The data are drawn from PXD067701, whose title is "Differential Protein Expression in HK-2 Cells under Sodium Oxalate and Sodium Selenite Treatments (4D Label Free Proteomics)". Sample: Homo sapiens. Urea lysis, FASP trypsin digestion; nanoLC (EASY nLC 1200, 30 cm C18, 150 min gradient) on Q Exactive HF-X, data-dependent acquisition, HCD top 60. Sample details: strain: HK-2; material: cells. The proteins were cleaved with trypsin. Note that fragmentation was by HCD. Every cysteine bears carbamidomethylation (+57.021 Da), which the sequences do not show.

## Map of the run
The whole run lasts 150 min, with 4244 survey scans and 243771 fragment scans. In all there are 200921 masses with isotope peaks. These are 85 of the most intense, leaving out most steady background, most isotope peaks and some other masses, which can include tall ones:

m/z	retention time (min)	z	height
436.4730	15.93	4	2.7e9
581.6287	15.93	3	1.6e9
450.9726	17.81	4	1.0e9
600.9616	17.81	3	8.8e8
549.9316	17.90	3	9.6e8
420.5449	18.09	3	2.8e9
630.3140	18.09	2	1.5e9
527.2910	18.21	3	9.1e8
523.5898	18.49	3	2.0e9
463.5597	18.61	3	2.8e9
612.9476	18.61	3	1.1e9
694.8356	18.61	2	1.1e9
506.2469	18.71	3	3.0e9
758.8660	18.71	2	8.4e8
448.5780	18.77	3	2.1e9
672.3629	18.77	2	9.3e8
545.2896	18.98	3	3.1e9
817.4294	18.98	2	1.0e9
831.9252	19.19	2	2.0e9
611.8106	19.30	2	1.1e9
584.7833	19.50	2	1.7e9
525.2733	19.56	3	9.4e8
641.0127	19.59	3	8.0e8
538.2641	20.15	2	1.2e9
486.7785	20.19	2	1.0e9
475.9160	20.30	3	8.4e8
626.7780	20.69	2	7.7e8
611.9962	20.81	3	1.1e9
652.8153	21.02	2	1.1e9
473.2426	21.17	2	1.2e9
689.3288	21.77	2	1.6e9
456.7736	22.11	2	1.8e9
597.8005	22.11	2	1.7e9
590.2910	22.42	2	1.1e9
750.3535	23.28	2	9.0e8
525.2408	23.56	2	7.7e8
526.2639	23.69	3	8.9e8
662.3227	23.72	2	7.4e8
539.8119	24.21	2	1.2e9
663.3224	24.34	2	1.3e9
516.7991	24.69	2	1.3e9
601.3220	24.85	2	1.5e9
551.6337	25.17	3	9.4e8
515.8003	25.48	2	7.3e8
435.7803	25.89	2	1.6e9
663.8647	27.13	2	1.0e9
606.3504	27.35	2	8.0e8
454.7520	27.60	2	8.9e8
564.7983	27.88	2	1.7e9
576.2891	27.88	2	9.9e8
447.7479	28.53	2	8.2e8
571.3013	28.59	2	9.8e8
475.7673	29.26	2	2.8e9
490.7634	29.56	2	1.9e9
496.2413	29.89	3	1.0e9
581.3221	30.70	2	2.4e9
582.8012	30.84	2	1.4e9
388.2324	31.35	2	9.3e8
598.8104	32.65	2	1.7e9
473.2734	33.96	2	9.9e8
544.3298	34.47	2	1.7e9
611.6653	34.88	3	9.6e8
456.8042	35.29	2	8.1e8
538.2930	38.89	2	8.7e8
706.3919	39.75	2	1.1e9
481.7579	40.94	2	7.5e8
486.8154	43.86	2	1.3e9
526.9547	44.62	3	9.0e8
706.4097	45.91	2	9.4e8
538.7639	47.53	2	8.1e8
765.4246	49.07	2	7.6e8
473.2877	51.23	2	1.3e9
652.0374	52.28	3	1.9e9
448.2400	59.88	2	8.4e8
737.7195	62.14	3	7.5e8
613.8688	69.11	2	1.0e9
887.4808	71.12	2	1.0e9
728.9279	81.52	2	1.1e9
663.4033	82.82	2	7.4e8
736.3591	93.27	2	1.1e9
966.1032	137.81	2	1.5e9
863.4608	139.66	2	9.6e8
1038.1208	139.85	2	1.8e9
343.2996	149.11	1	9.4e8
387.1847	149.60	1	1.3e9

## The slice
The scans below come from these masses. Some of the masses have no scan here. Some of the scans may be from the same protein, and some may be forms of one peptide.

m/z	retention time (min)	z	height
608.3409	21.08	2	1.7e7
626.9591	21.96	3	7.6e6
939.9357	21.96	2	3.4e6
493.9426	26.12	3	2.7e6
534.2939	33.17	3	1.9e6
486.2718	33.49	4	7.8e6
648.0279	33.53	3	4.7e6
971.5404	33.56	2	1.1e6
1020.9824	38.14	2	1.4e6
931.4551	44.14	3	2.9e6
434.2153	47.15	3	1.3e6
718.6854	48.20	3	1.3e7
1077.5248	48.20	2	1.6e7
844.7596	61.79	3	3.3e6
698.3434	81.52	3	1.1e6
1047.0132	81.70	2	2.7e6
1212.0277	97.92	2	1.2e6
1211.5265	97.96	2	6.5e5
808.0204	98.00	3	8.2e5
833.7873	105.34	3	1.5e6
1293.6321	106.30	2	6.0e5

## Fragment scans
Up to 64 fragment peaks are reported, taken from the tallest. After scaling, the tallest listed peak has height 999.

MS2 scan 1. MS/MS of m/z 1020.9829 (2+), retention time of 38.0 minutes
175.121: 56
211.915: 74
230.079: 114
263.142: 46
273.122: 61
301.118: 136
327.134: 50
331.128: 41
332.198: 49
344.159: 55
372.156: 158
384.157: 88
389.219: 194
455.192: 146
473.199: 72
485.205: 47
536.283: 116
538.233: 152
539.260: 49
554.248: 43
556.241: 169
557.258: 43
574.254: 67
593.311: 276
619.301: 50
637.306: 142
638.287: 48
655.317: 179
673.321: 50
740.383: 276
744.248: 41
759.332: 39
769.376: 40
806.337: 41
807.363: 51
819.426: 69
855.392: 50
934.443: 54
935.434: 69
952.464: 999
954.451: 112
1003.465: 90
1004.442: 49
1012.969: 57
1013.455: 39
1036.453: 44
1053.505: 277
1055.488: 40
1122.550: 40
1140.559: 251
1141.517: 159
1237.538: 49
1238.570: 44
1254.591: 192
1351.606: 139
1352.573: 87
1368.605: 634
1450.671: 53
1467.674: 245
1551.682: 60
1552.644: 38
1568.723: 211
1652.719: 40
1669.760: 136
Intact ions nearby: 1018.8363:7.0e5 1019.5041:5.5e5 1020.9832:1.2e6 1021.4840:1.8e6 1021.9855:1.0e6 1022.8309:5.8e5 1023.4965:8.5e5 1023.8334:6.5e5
Fragment annotation: 332.20 (y3 +GQK); 389.22 (y4 +G); 536.28 (y5 +F); 593.31 (y6 +G); 740.38 (y7 +F); 855.39 (y8 +D); 952.46 (y9 +P); 1053.51 (y10 +T); 1140.56 (y11 +S); 1254.59 (y12 +N); 1368.61 (y13 +N); 1467.67 (y14 +V); 1568.72 (y15 +T); 1669.76 (y16 +T); 230.08 (b3 +GGD); 301.12 (b4 +A); 372.16 (b5 +A); 473.20 (b6 +T); 574.25 (b7 +T); 673.32 (b8 +V); 1652.72 (b17); 934.44 (y9-H2O); 935.43 (y9-NH3); 1122.55 (y11-H2O); 1237.54 (y12-NH3); 1351.61 (y13-NH3); 1450.67 (y14-NH3); 1551.68 (y15-NH3); 455.19 (b6-H2O); 556.24 (b7-H2O); 655.32 (b8-H2O); 273.12 (a4); 344.16 (a5)
Best match: GGDAATTVNNSTPDFGFGGQK
Reliability: firm, 99%
From: Far upstream element-binding protein 2 (KHSRP, Q92945)

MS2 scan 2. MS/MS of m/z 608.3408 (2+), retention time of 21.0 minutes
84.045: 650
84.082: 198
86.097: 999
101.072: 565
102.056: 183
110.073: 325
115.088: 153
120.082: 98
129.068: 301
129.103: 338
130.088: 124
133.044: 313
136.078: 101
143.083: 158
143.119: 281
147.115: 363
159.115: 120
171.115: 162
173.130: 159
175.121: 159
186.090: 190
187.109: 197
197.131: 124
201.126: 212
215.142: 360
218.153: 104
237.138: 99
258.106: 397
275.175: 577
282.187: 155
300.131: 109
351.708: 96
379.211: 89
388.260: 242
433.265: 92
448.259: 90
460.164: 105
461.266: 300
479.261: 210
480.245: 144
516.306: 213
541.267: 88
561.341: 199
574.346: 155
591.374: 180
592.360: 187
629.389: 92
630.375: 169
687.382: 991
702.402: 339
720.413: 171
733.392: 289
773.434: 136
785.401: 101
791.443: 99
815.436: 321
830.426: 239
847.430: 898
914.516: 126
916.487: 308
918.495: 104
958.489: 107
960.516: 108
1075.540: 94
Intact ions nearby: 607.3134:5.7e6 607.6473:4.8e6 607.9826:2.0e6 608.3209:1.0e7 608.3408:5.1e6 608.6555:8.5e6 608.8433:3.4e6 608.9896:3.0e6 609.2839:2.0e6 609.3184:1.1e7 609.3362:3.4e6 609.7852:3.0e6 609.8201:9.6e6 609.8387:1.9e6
Fragment annotation: 147.12 (y1 +K); 275.18 (y2 +Q); 687.38 (y6); 815.44 (y8 +GA); 916.49 (y9 +T); 187.11 (b2 +VS); 129.10 (y1-H2O); 130.09 (y1-NH3); 282.19 (b3-H2O); 159.12 (a2); 541.27 (int PESVQ); 84.05 (immonium E-H2O); 84.08 (immonium K-NH3); 86.10 (immonium L/I); 101.07 (immonium Q); 102.06 (immonium E)
Best match: VSLTGAPESVQK
Reliability: firm, 99%
From: Far upstream element-binding protein 2 (KHSRP, Q92945)

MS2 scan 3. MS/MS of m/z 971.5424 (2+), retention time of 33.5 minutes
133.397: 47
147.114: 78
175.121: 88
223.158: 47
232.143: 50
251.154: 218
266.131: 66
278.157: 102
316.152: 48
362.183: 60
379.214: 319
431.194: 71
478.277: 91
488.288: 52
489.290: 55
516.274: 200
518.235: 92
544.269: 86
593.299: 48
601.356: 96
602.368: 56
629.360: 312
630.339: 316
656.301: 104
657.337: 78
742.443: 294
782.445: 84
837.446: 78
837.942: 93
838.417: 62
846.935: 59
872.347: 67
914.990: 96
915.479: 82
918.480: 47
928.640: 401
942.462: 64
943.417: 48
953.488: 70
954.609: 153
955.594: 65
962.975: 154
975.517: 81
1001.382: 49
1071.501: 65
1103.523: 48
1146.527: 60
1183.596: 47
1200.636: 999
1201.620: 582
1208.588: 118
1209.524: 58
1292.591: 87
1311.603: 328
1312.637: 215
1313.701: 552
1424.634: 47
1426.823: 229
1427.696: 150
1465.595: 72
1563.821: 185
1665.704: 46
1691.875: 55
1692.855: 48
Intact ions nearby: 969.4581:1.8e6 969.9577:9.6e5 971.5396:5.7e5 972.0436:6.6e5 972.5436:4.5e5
Fragment annotation: 175.12 (y1 +R); 232.14 (y2 +G); 489.29 (y5 +SGI); 602.37 (y6 +L); 918.48 (y9 +QGM); 975.52 (y10 +G); 1200.64 (y12 +PQ); 1313.70 (y13 +L); 1426.82 (y14 +I); 782.45 (y15^2 +H); 914.99 (y17^2 +HQ); 251.15 (b2 +IH); 379.21 (b3 +Q); 516.27 (b4 +H); 629.36 (b5 +I); 742.44 (b6 +L); 1183.60 (y12-NH3); 837.45 (y16-H2O^2); 837.94 (y16-NH3^2); 362.18 (b3-NH3); 223.16 (a2)
Best match: IHQHILPQGQGMLSGIGR
Reliability: firm, 99%
From: Nuclear pore complex protein Nup133 (NUP133, Q8WUM0)

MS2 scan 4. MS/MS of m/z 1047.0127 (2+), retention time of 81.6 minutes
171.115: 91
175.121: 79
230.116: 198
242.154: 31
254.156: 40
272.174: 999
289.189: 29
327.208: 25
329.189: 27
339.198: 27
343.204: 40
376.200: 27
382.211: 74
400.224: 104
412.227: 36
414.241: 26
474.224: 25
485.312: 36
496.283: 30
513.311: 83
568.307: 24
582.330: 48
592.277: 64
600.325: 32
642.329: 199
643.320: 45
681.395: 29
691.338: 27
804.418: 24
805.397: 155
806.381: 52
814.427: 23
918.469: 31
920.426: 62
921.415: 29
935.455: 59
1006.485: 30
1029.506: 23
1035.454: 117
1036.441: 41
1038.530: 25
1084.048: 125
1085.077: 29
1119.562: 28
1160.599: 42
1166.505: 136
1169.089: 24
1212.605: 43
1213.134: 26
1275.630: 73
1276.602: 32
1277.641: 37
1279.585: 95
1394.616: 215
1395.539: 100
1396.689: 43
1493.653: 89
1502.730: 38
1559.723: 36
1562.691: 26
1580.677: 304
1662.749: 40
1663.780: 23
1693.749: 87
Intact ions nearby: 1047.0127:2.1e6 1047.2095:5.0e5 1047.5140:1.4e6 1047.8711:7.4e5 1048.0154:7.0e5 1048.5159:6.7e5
Fragment annotation: 175.12 (y1 +R); 272.17 (y2 +P); 642.33 (y6); 805.40 (y7 +Y); 920.43 (y8 +D); 1035.45 (y9 +D); 1166.51 (y10 +M); 1279.59 (y11 +L); 1394.62 (y12 +D); 1493.65 (y13 +V); 1580.68 (y14 +S); 171.12 (b2 +AV); 400.22 (b4 +TQ); 513.31 (b5 +I); 814.43 (b8 +SVD); 1562.69 (y14-H2O); 254.16 (b3-H2O); 382.21 (b4-H2O); 496.28 (b5-NH3); 582.33 (b6-H2O); 681.40 (b7-H2O); 485.31 (a5); 230.12 (int TQ); 242.15 (int QI); 343.20 (int TQI)
Best match: AVTQISVDLMDDYPASDPR
Reliability: firm, 99%
From: Nuclear pore complex protein Nup133 (NUP133, Q8WUM0)

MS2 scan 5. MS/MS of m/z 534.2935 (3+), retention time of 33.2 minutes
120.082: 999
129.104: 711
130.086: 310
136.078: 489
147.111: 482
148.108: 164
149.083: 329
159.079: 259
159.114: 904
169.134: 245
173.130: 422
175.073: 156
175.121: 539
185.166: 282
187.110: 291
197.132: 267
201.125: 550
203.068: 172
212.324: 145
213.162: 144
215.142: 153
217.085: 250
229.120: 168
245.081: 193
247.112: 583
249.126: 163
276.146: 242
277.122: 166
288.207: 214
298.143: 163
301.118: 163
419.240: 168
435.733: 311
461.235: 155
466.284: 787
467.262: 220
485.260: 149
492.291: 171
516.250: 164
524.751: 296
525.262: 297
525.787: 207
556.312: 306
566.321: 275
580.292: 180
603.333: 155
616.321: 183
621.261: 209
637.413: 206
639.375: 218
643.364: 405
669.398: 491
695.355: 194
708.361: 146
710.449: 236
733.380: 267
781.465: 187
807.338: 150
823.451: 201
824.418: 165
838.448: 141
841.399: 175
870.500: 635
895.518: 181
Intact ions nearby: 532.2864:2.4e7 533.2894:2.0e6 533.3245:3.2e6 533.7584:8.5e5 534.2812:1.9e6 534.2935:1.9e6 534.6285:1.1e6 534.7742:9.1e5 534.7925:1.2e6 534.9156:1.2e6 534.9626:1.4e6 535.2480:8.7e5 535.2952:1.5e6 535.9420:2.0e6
Fragment annotation: 175.12 (y1 +R); 466.28 (y4 +PPP); 603.33 (y5 +H); 870.50 (y8 +GPI); 492.29 (y9^2 +L); 556.31 (y10^2 +Q); 643.36 (y12^2 +SS); 203.07 (b2 +DS); 298.14 (b3-H2O); 175.07 (a2)
Best match: DSISSQLGPIHPPPR
Reliability: firm, 99%
From: Far upstream element-binding protein 2 (KHSRP, Q92945)

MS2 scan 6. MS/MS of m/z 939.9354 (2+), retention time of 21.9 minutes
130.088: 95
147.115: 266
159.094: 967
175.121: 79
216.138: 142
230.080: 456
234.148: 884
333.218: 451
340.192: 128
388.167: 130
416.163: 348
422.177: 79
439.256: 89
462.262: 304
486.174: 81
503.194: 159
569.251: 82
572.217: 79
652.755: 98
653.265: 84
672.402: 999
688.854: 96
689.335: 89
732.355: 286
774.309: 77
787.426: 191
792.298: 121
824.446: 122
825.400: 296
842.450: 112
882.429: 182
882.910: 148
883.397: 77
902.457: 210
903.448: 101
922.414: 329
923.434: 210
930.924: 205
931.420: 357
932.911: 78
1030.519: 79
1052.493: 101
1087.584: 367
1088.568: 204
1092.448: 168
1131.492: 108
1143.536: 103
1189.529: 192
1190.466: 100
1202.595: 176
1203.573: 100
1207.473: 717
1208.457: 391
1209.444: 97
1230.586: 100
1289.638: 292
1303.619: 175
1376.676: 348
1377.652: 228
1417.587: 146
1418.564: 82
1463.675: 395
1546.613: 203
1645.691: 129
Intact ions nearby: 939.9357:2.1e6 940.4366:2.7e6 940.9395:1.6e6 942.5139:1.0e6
Fragment annotation: 147.12 (y1 +K); 234.15 (y2 +S); 333.22 (y3 +V); 462.26 (y4 +E); 672.40 (y6 +PI); 787.43 (y7 +D); 902.46 (y8 +D); 1087.58 (y10 +GK); 1202.60 (y11 +D); 1289.64 (y12 +S); 1376.68 (y13 +S); 1463.68 (y14 +S); 732.36 (y14^2); 825.40 (y15^2 +W); 882.43 (y16^2 +N); 230.08 (b2 +DN); 416.16 (b3 +W); 503.19 (b4 +S); 792.30 (b7 +SSD); 1092.45 (b10 +GKD); 1207.47 (b11 +D); 652.76 (b12^2 +P); 1417.59 (b13 +I); 1645.69 (b15 +EV); 130.09 (y1-NH3); 216.14 (y2-H2O); 486.17 (b4-NH3); 572.22 (b5-H2O); 388.17 (a3); 930.92 (precursor-H2O^2); 931.42 (precursor-NH3^2); 340.19 (int PIE); 159.09 (immonium W)
Best match: DNWSSSDGKDDPIEVSK
Reliability: firm, 99%
From: Nuclear pore complex protein Nup133 (NUP133, Q8WUM0)

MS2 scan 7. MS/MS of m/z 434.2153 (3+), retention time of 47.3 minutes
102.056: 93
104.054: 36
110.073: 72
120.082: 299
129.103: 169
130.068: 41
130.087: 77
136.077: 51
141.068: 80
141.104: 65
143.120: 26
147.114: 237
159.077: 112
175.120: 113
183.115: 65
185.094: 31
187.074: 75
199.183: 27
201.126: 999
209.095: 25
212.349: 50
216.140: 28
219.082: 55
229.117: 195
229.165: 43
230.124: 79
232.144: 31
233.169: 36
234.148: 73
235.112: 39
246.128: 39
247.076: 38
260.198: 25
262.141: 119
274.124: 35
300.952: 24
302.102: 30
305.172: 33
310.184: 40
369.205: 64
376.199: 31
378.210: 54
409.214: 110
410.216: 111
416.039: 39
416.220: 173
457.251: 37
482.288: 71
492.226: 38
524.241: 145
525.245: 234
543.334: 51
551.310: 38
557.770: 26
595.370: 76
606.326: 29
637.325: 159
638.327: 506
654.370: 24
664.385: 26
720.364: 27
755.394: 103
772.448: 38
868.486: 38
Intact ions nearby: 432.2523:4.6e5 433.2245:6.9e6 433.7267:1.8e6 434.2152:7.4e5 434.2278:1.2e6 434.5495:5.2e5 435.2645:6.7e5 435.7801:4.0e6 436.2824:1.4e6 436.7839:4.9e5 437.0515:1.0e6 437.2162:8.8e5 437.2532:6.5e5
Fragment annotation: 175.12 (y1 +R); 232.14 (y2 +G); 369.21 (y3 +H); 482.29 (y4 +L); 595.37 (y5 +L); 755.39 (y6 +C); 378.21 (y6^2); 868.49 (y7 +L); 557.77 (y9^2 +DM); 187.07 (b2 +GE); 302.10 (b3 +D); 159.08 (a2); 102.06 (immonium E); 104.05 (immonium M); 110.07 (immonium H)
Best match: GEDMLCLLHGR
Reliability: good, 90%
From: Inositol 1,4,5-trisphosphate receptor-interacting protein (ITPRIP, Q8IWB1)

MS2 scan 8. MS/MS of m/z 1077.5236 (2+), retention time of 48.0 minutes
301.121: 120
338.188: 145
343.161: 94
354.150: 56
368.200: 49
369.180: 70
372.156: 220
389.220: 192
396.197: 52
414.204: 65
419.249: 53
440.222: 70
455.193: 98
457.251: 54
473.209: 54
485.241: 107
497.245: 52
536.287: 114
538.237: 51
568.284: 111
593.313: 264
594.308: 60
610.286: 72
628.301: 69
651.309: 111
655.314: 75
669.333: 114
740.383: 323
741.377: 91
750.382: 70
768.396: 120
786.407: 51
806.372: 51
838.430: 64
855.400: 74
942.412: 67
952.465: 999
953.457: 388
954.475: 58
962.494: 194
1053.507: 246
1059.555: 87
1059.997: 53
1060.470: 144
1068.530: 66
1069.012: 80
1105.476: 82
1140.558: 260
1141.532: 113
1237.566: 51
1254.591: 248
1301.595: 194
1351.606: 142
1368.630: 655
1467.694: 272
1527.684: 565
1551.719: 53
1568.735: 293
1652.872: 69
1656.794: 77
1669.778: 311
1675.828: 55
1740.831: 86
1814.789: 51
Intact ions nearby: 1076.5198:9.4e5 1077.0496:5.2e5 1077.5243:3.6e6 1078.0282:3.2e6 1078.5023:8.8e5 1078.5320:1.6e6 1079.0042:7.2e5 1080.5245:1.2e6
Compared with scan 1, this peptide measures about 113.08 Da heavier. Shared peaks include that scan's y9, y10, y11, y12, y13, y14, y15 and y16. Shifted by that mass: scan 1's b3 to 343.16 (b4 here), b4 to 414.20 (b5 here), b5 to 485.24 (b6 here), b8 to 786.41 (b9 here).
Fragment annotation: 389.22 (y4); 536.29 (y5 +F); 593.31 (y6 +G); 740.38 (y7 +F); 855.40 (y8 +D); 952.47 (y9 +P); 1053.51 (y10 +T); 1140.56 (y11 +S); 1254.59 (y12 +N); 1368.63 (y13 +N); 1467.69 (y14 +V); 1568.74 (y15 +T); 1669.78 (y16 +T); 1740.83 (y17 +A); 343.16 (b4); 414.20 (b5 +A); 485.24 (b6 +A); 786.41 (b9 +TTV); 1237.57 (y12-NH3); 1351.61 (y13-NH3); 1551.72 (y15-NH3); 396.20 (b5-H2O); 568.28 (b7-H2O); 669.33 (b8-H2O); 768.40 (b9-H2O); 1068.53 (precursor-H2O^2); 1069.01 (precursor-NH3^2)
Best match: IGGDAATTVNNSTPDFGFGGQK
Reliability: firm, 99%
From: Far upstream element-binding protein 2 (KHSRP, Q92945)
Another precursor seems to contribute: GPVSGTEPEPVYSMEAADYR, 2+, precursor 1078.00. Ions: 628.30 (b7); 942.41 (y8); 1105.48 (y9); 1301.60 (y11); 1527.68 (y13)

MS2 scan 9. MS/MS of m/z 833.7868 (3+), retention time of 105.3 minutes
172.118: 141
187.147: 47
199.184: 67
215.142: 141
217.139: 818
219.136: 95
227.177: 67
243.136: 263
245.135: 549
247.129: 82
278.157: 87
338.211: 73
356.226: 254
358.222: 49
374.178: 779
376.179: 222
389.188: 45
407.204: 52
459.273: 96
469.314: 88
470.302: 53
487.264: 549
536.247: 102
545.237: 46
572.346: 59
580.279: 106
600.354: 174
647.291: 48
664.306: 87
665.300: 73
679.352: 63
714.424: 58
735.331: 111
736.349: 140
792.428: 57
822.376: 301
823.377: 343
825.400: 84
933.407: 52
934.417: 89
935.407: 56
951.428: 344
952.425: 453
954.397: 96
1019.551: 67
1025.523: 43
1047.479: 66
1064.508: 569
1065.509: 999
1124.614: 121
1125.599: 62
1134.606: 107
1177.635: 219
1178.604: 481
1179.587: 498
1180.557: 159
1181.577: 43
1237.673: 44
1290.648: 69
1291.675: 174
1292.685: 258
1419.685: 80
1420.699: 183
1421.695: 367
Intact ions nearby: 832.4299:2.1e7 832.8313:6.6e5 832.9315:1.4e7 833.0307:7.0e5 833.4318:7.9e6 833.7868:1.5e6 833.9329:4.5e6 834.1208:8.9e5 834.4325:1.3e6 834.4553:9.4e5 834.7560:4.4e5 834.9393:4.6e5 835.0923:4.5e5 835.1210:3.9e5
Fragment annotation: 376.18 (y3 +DNK); 580.28 (y5 +FG); 679.35 (y6 +V); 792.43 (y7 +L); 1019.55 (y10 +GGL); 215.14 (b2 +LT); 825.40 (b8); 1025.52 (b10 +SI); 1124.61 (b11 +V); 1237.67 (b12 +I); 187.15 (a2)
Best match: LTSDATVHSIVIQDGGLLVFGDNK
Reliability: good, 90%
From: Cell surface hyaluronidase CEMIP2 (CEMIP2, Q9UHN6)

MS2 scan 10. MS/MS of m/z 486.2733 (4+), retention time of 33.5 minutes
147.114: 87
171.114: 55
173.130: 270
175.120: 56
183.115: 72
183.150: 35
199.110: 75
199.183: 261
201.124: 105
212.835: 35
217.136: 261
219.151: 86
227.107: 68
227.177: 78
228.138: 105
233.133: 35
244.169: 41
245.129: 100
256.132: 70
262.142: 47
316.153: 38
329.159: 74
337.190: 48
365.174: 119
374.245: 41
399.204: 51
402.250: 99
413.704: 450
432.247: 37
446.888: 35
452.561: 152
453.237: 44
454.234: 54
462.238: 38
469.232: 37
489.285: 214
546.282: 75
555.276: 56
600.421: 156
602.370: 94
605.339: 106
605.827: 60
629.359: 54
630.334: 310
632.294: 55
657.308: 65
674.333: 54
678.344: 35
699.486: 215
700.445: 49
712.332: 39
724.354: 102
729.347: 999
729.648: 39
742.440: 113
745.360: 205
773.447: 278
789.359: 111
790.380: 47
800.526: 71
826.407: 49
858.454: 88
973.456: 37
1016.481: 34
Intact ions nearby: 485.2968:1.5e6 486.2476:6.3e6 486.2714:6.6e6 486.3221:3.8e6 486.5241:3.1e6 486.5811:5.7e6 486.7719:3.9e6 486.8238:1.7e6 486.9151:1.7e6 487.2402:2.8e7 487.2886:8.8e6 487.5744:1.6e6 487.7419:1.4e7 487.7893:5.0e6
The same neutral mass as scan 3, in a different charge state and at about the same time. Shared peaks include scan 3's b5, b6, y1, y5 and y6.
Fragment annotation: 175.12 (y1 +R); 402.25 (y4 +GIG); 489.29 (y5 +S); 602.37 (y6 +L); 629.36 (b5); 742.44 (b6 +L); 605.34 (b11^2)
Best match: IHQHILPQGQGMLSGIGR
Reliability: good, 90%
From: Nuclear pore complex protein Nup133 (NUP133, Q8WUM0)

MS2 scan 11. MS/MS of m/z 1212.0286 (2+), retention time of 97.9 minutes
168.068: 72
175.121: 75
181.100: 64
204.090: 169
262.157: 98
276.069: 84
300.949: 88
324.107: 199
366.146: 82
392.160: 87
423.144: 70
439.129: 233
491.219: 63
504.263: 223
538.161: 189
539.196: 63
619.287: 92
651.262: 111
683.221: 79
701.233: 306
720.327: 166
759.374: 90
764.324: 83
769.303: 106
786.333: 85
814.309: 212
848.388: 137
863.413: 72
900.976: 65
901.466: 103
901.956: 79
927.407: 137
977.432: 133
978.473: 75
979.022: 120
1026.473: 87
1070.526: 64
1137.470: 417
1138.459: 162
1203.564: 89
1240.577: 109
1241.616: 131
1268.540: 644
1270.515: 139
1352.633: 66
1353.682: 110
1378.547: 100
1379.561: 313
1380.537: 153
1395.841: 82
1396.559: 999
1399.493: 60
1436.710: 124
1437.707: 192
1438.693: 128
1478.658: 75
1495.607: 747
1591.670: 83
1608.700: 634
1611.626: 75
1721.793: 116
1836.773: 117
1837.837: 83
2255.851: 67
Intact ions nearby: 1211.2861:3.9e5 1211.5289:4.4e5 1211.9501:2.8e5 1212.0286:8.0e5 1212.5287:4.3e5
Fragment annotation: 175.12 (y1 +R); 619.29 (y5); 720.33 (y6 +T); 848.39 (y7 +Q); 977.43 (y8 +E); 1137.47 (y9 +C); 1396.56 (y11 +QM); 1495.61 (y12 +V); 1608.70 (y13 +L); 1721.79 (y14 +I); 324.11 (b2 +YC); 439.13 (b3 +D); 701.23 (b5 +FD); 814.31 (b6 +I); 927.41 (b7 +L); 1026.47 (b8 +V); 1378.55 (y11-H2O); 1591.67 (y13-NH3); 683.22 (b5-H2O); 1268.54 (b10-NH3); 538.16 (int CDFD); 1379.56 (y11-H2O M+1)
Best match: YCDFDILVQMCEQTDNQSR via the M+1 peak
Reliability: firm, 99%
From: Nuclear pore complex protein Nup133 (NUP133, Q8WUM0)

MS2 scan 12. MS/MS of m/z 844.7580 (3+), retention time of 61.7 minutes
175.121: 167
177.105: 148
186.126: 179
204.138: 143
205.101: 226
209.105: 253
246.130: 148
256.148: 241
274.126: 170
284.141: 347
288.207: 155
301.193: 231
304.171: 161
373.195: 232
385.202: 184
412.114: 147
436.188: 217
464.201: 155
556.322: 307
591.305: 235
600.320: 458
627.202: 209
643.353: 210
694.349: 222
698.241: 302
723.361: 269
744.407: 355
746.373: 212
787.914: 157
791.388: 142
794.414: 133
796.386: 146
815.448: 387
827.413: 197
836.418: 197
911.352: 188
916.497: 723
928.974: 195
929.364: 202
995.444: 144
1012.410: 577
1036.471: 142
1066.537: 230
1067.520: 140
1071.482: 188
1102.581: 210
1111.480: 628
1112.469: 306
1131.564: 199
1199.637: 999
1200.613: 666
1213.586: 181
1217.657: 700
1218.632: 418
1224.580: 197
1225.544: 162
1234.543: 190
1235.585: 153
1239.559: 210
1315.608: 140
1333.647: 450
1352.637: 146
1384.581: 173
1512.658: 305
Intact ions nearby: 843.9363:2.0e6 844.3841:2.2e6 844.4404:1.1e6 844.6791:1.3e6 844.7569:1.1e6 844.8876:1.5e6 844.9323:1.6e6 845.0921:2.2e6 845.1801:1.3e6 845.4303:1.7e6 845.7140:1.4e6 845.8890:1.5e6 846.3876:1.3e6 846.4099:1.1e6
Fragment annotation: 175.12 (y1 +R); 288.21 (y2 +I); 556.32 (y6); 643.35 (y7 +S); 744.41 (y8 +T); 815.45 (y9 +A); 916.50 (y10 +T); 1102.58 (y11 +W); 1199.64 (y12 +P); 600.32 (y12^2); 1071.48 (b9); 1234.54 (b10 +Y); 1333.65 (b11 +V); 591.31 (y12-H2O^2); 1315.61 (b11-H2O)
Best match: EESLEKEPEYVPWTATSGPGGIR
Reliability: firm, 99%
From: Nuclear pore complex protein Nup133 (NUP133, Q8WUM0)

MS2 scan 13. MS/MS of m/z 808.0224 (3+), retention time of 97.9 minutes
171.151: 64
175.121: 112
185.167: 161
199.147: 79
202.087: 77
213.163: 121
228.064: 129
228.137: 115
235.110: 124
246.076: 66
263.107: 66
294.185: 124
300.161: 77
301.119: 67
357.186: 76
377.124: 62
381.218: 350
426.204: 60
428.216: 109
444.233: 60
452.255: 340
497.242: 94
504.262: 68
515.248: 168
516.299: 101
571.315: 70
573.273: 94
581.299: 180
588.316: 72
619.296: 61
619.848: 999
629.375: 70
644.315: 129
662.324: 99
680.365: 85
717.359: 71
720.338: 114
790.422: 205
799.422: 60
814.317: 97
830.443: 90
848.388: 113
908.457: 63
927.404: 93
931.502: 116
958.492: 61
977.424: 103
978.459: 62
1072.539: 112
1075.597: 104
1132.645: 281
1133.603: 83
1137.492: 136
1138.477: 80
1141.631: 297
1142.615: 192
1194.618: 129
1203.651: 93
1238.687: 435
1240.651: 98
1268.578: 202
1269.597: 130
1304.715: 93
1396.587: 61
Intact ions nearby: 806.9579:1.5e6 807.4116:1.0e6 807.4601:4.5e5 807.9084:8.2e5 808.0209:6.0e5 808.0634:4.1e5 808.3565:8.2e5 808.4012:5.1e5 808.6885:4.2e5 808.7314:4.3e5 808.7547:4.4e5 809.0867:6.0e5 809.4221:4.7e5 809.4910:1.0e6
Fragment annotation: 175.12 (y1 +R); 504.26 (y4 +NQS); 619.30 (y5 +D); 720.34 (y6 +T); 848.39 (y7 +Q); 977.42 (y8 +E); 1396.59 (y11 +QMC); 814.32 (b6); 927.40 (b7 +L); 1137.49 (b9-NH3)
Best match: YCDFDILVQMCEQTDNQSR
Reliability: good, 90%
From: Nuclear pore complex protein Nup133 (NUP133, Q8WUM0)

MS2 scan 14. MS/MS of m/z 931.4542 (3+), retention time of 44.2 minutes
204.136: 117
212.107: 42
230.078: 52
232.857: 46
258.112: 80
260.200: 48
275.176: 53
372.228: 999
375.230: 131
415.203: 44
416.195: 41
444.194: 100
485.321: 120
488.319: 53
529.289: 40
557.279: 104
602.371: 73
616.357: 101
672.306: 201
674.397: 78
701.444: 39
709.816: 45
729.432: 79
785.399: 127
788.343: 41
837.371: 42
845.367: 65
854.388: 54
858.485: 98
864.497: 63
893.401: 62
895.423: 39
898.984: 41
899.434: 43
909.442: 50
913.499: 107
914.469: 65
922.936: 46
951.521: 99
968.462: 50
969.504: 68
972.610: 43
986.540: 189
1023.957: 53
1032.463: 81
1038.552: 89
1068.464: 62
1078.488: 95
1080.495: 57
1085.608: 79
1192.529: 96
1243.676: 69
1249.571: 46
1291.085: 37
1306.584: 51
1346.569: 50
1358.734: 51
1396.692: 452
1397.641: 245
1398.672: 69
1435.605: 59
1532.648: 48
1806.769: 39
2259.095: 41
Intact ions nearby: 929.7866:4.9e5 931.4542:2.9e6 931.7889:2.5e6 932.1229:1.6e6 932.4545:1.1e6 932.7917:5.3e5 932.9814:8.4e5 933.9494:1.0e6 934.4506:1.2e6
Fragment annotation: 204.14 (y2 +GK); 275.18 (y3 +A); 372.23 (y4 +P); 485.32 (y5 +I); 616.36 (y6 +M); 729.43 (y7 +I); 858.49 (y8 +E); 986.54 (y9 +Q); 1085.61 (y10 +V); 1243.68 (y12 +GT); 1358.73 (y13 +N[Deamidated]); 1291.09 (y25^2); 212.11 (b3 +GGP); 893.40 (b9); 1078.49 (b11 +NA); 1192.53 (b12 +N); 1249.57 (b13 +G); 1306.58 (b14 +G); 1806.77 (b19); 1032.46 (b21^2 +QE); 969.50 (y9-NH3); 1532.65 (b16-NH3); 845.37 (b18-H2O^2); 1023.96 (b21-NH3^2); 1080.50 (b22-NH3^2)
Best match: GGPPGQFHDNANGGQN[Deamidated]GTVQEIMIPAGK
Reliability: fair, 80%
From: Far upstream element-binding protein 2 (KHSRP, Q92945), if the peptide is right

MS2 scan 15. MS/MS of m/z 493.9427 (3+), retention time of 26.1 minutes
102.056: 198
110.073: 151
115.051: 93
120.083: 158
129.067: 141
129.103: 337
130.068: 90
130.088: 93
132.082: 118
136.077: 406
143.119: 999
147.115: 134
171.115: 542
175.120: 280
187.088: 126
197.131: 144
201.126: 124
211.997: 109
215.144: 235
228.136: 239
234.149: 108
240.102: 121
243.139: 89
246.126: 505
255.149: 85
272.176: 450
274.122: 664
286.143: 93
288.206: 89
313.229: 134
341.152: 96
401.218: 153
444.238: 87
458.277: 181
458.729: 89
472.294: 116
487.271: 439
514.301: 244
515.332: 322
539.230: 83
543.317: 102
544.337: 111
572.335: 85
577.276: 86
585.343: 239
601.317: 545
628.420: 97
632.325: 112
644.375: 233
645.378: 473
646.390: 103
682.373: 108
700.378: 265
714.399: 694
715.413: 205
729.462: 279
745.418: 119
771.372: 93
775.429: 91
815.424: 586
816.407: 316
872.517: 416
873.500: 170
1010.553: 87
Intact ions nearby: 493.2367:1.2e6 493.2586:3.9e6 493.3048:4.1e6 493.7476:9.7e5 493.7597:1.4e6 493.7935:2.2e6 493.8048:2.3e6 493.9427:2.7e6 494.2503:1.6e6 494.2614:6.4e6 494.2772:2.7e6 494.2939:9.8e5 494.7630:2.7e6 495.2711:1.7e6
Fragment annotation: no assignments
Best match: unassigned

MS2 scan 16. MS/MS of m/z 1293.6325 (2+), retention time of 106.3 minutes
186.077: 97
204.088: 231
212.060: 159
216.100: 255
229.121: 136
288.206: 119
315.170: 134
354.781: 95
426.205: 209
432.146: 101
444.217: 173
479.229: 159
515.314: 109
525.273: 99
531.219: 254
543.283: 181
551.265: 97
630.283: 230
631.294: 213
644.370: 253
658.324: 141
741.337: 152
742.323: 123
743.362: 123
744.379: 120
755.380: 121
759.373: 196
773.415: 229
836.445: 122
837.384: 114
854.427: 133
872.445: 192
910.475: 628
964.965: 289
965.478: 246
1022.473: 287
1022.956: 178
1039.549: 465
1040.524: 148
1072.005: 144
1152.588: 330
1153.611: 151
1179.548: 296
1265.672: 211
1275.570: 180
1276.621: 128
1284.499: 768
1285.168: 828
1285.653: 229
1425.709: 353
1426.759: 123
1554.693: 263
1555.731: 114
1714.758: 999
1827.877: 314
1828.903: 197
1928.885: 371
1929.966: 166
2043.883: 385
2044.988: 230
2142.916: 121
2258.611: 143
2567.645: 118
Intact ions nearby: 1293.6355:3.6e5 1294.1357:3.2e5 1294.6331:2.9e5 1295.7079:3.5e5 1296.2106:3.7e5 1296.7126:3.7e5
Fragment annotation: 288.21 (y2 +LR); 644.37 (y5 +EQV); 773.42 (y6 +E); 910.48 (y7 +H); 1152.59 (y9 +LE); 1265.67 (y10 +L); 1425.71 (y11 +C); 1714.76 (y13 +CE); 1827.88 (y14 +I); 1928.89 (y15 +T); 964.97 (y15^2); 1022.47 (y16^2 +D); 1072.01 (y17^2 +V); 1179.55 (y19^2 +SQ); 229.12 (b2 +EV); 444.22 (b4 +SQ); 543.28 (b5 +V); 872.45 (b8 +DTI); 426.21 (b4-H2O); 525.27 (b5-H2O); 741.34 (b7-H2O); 742.32 (b7-NH3); 854.43 (b8-H2O)
Best match: EVSQVDTICECLLEHEEQVLR
Reliability: firm, 99%
From: Nuclear pore complex protein Nup133 (NUP133, Q8WUM0)

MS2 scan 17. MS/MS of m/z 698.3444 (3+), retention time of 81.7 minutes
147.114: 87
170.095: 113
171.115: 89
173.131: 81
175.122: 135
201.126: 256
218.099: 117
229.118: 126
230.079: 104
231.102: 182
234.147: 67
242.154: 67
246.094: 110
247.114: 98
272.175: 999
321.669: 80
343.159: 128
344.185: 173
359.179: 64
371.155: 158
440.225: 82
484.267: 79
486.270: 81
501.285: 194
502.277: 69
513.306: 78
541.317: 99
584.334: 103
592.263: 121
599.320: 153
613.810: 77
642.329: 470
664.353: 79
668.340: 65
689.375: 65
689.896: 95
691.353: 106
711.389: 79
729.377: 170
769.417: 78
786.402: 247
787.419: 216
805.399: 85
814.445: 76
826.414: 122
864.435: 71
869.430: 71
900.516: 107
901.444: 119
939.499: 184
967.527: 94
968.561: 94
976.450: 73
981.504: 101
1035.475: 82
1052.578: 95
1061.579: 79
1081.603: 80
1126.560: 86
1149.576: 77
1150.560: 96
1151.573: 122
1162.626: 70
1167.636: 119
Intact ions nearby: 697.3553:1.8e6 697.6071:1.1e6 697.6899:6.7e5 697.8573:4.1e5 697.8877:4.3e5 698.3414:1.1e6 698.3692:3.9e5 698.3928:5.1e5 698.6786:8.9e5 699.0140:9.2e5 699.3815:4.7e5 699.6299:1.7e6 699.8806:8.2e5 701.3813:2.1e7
Same neutral mass as scan 4, at another charge and at about the same time. Shared peaks include scan 4's b2, b5, b8, y1, y2, y6 and y7.
Fragment annotation: 175.12 (y1 +R); 272.18 (y2 +P); 642.33 (y6); 321.67 (y6^2); 805.40 (y7 +Y); 171.12 (b2 +AV); 513.31 (b5 +TQI); 814.45 (b8 +SVD)
Best match: AVTQISVDLMDDYPASDPR
Reliability: good, 90%
From: Nuclear pore complex protein Nup133 (NUP133, Q8WUM0)

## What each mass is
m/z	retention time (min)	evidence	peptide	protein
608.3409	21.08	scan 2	VSLTGAPESVQK	KHSRP
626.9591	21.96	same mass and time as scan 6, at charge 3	DNWSSSDGKDDPIEVSK	NUP133
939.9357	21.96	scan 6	DNWSSSDGKDDPIEVSK	NUP133
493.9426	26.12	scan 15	no label	-
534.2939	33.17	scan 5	DSISSQLGPIHPPPR	KHSRP
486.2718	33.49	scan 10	IHQHILPQGQGMLSGIGR	NUP133
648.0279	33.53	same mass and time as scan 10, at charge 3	IHQHILPQGQGMLSGIGR	NUP133
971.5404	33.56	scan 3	IHQHILPQGQGMLSGIGR	NUP133
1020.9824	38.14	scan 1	GGDAATTVNNSTPDFGFGGQK	KHSRP
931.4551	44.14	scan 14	GGPPGQFHDNANGGQN[Deamidated]GTVQEIMIPAGK (uncertain)	KHSRP, if the peptide is right
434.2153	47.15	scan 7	GEDMLCLLHGR	ITPRIP
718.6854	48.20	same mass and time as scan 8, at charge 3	IGGDAATTVNNSTPDFGFGGQK	KHSRP
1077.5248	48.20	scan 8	IGGDAATTVNNSTPDFGFGGQK	KHSRP
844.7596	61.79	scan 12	EESLEKEPEYVPWTATSGPGGIR	NUP133
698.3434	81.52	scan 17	AVTQISVDLMDDYPASDPR	NUP133
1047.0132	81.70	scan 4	AVTQISVDLMDDYPASDPR	NUP133
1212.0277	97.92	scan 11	YCDFDILVQMCEQTDNQSR via the M+1 peak	NUP133
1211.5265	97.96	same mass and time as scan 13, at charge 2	YCDFDILVQMCEQTDNQSR	NUP133
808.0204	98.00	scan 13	YCDFDILVQMCEQTDNQSR	NUP133
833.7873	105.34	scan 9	LTSDATVHSIVIQDGGLLVFGDNK	CEMIP2
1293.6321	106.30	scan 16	EVSQVDTICECLLEHEEQVLR	NUP133

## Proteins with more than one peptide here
- Scans 1, 2, 5 and 8: 4 peptides of Far upstream element-binding protein 2 (KHSRP, Q92945). These scans cover residues 88-109, 128-142 and 192-203 of its 711 residues. Scan 14 may belong here too.
- Scans 3, 4, 6, 10, 11, 12, 13, 16 and 17: 6 peptides of Nuclear pore complex protein Nup133 (NUP133, Q8WUM0). These scans cover residues 240-257, 560-578, 692-712, 753-775, 866-884 and 1081-1097 of its 1156 residues.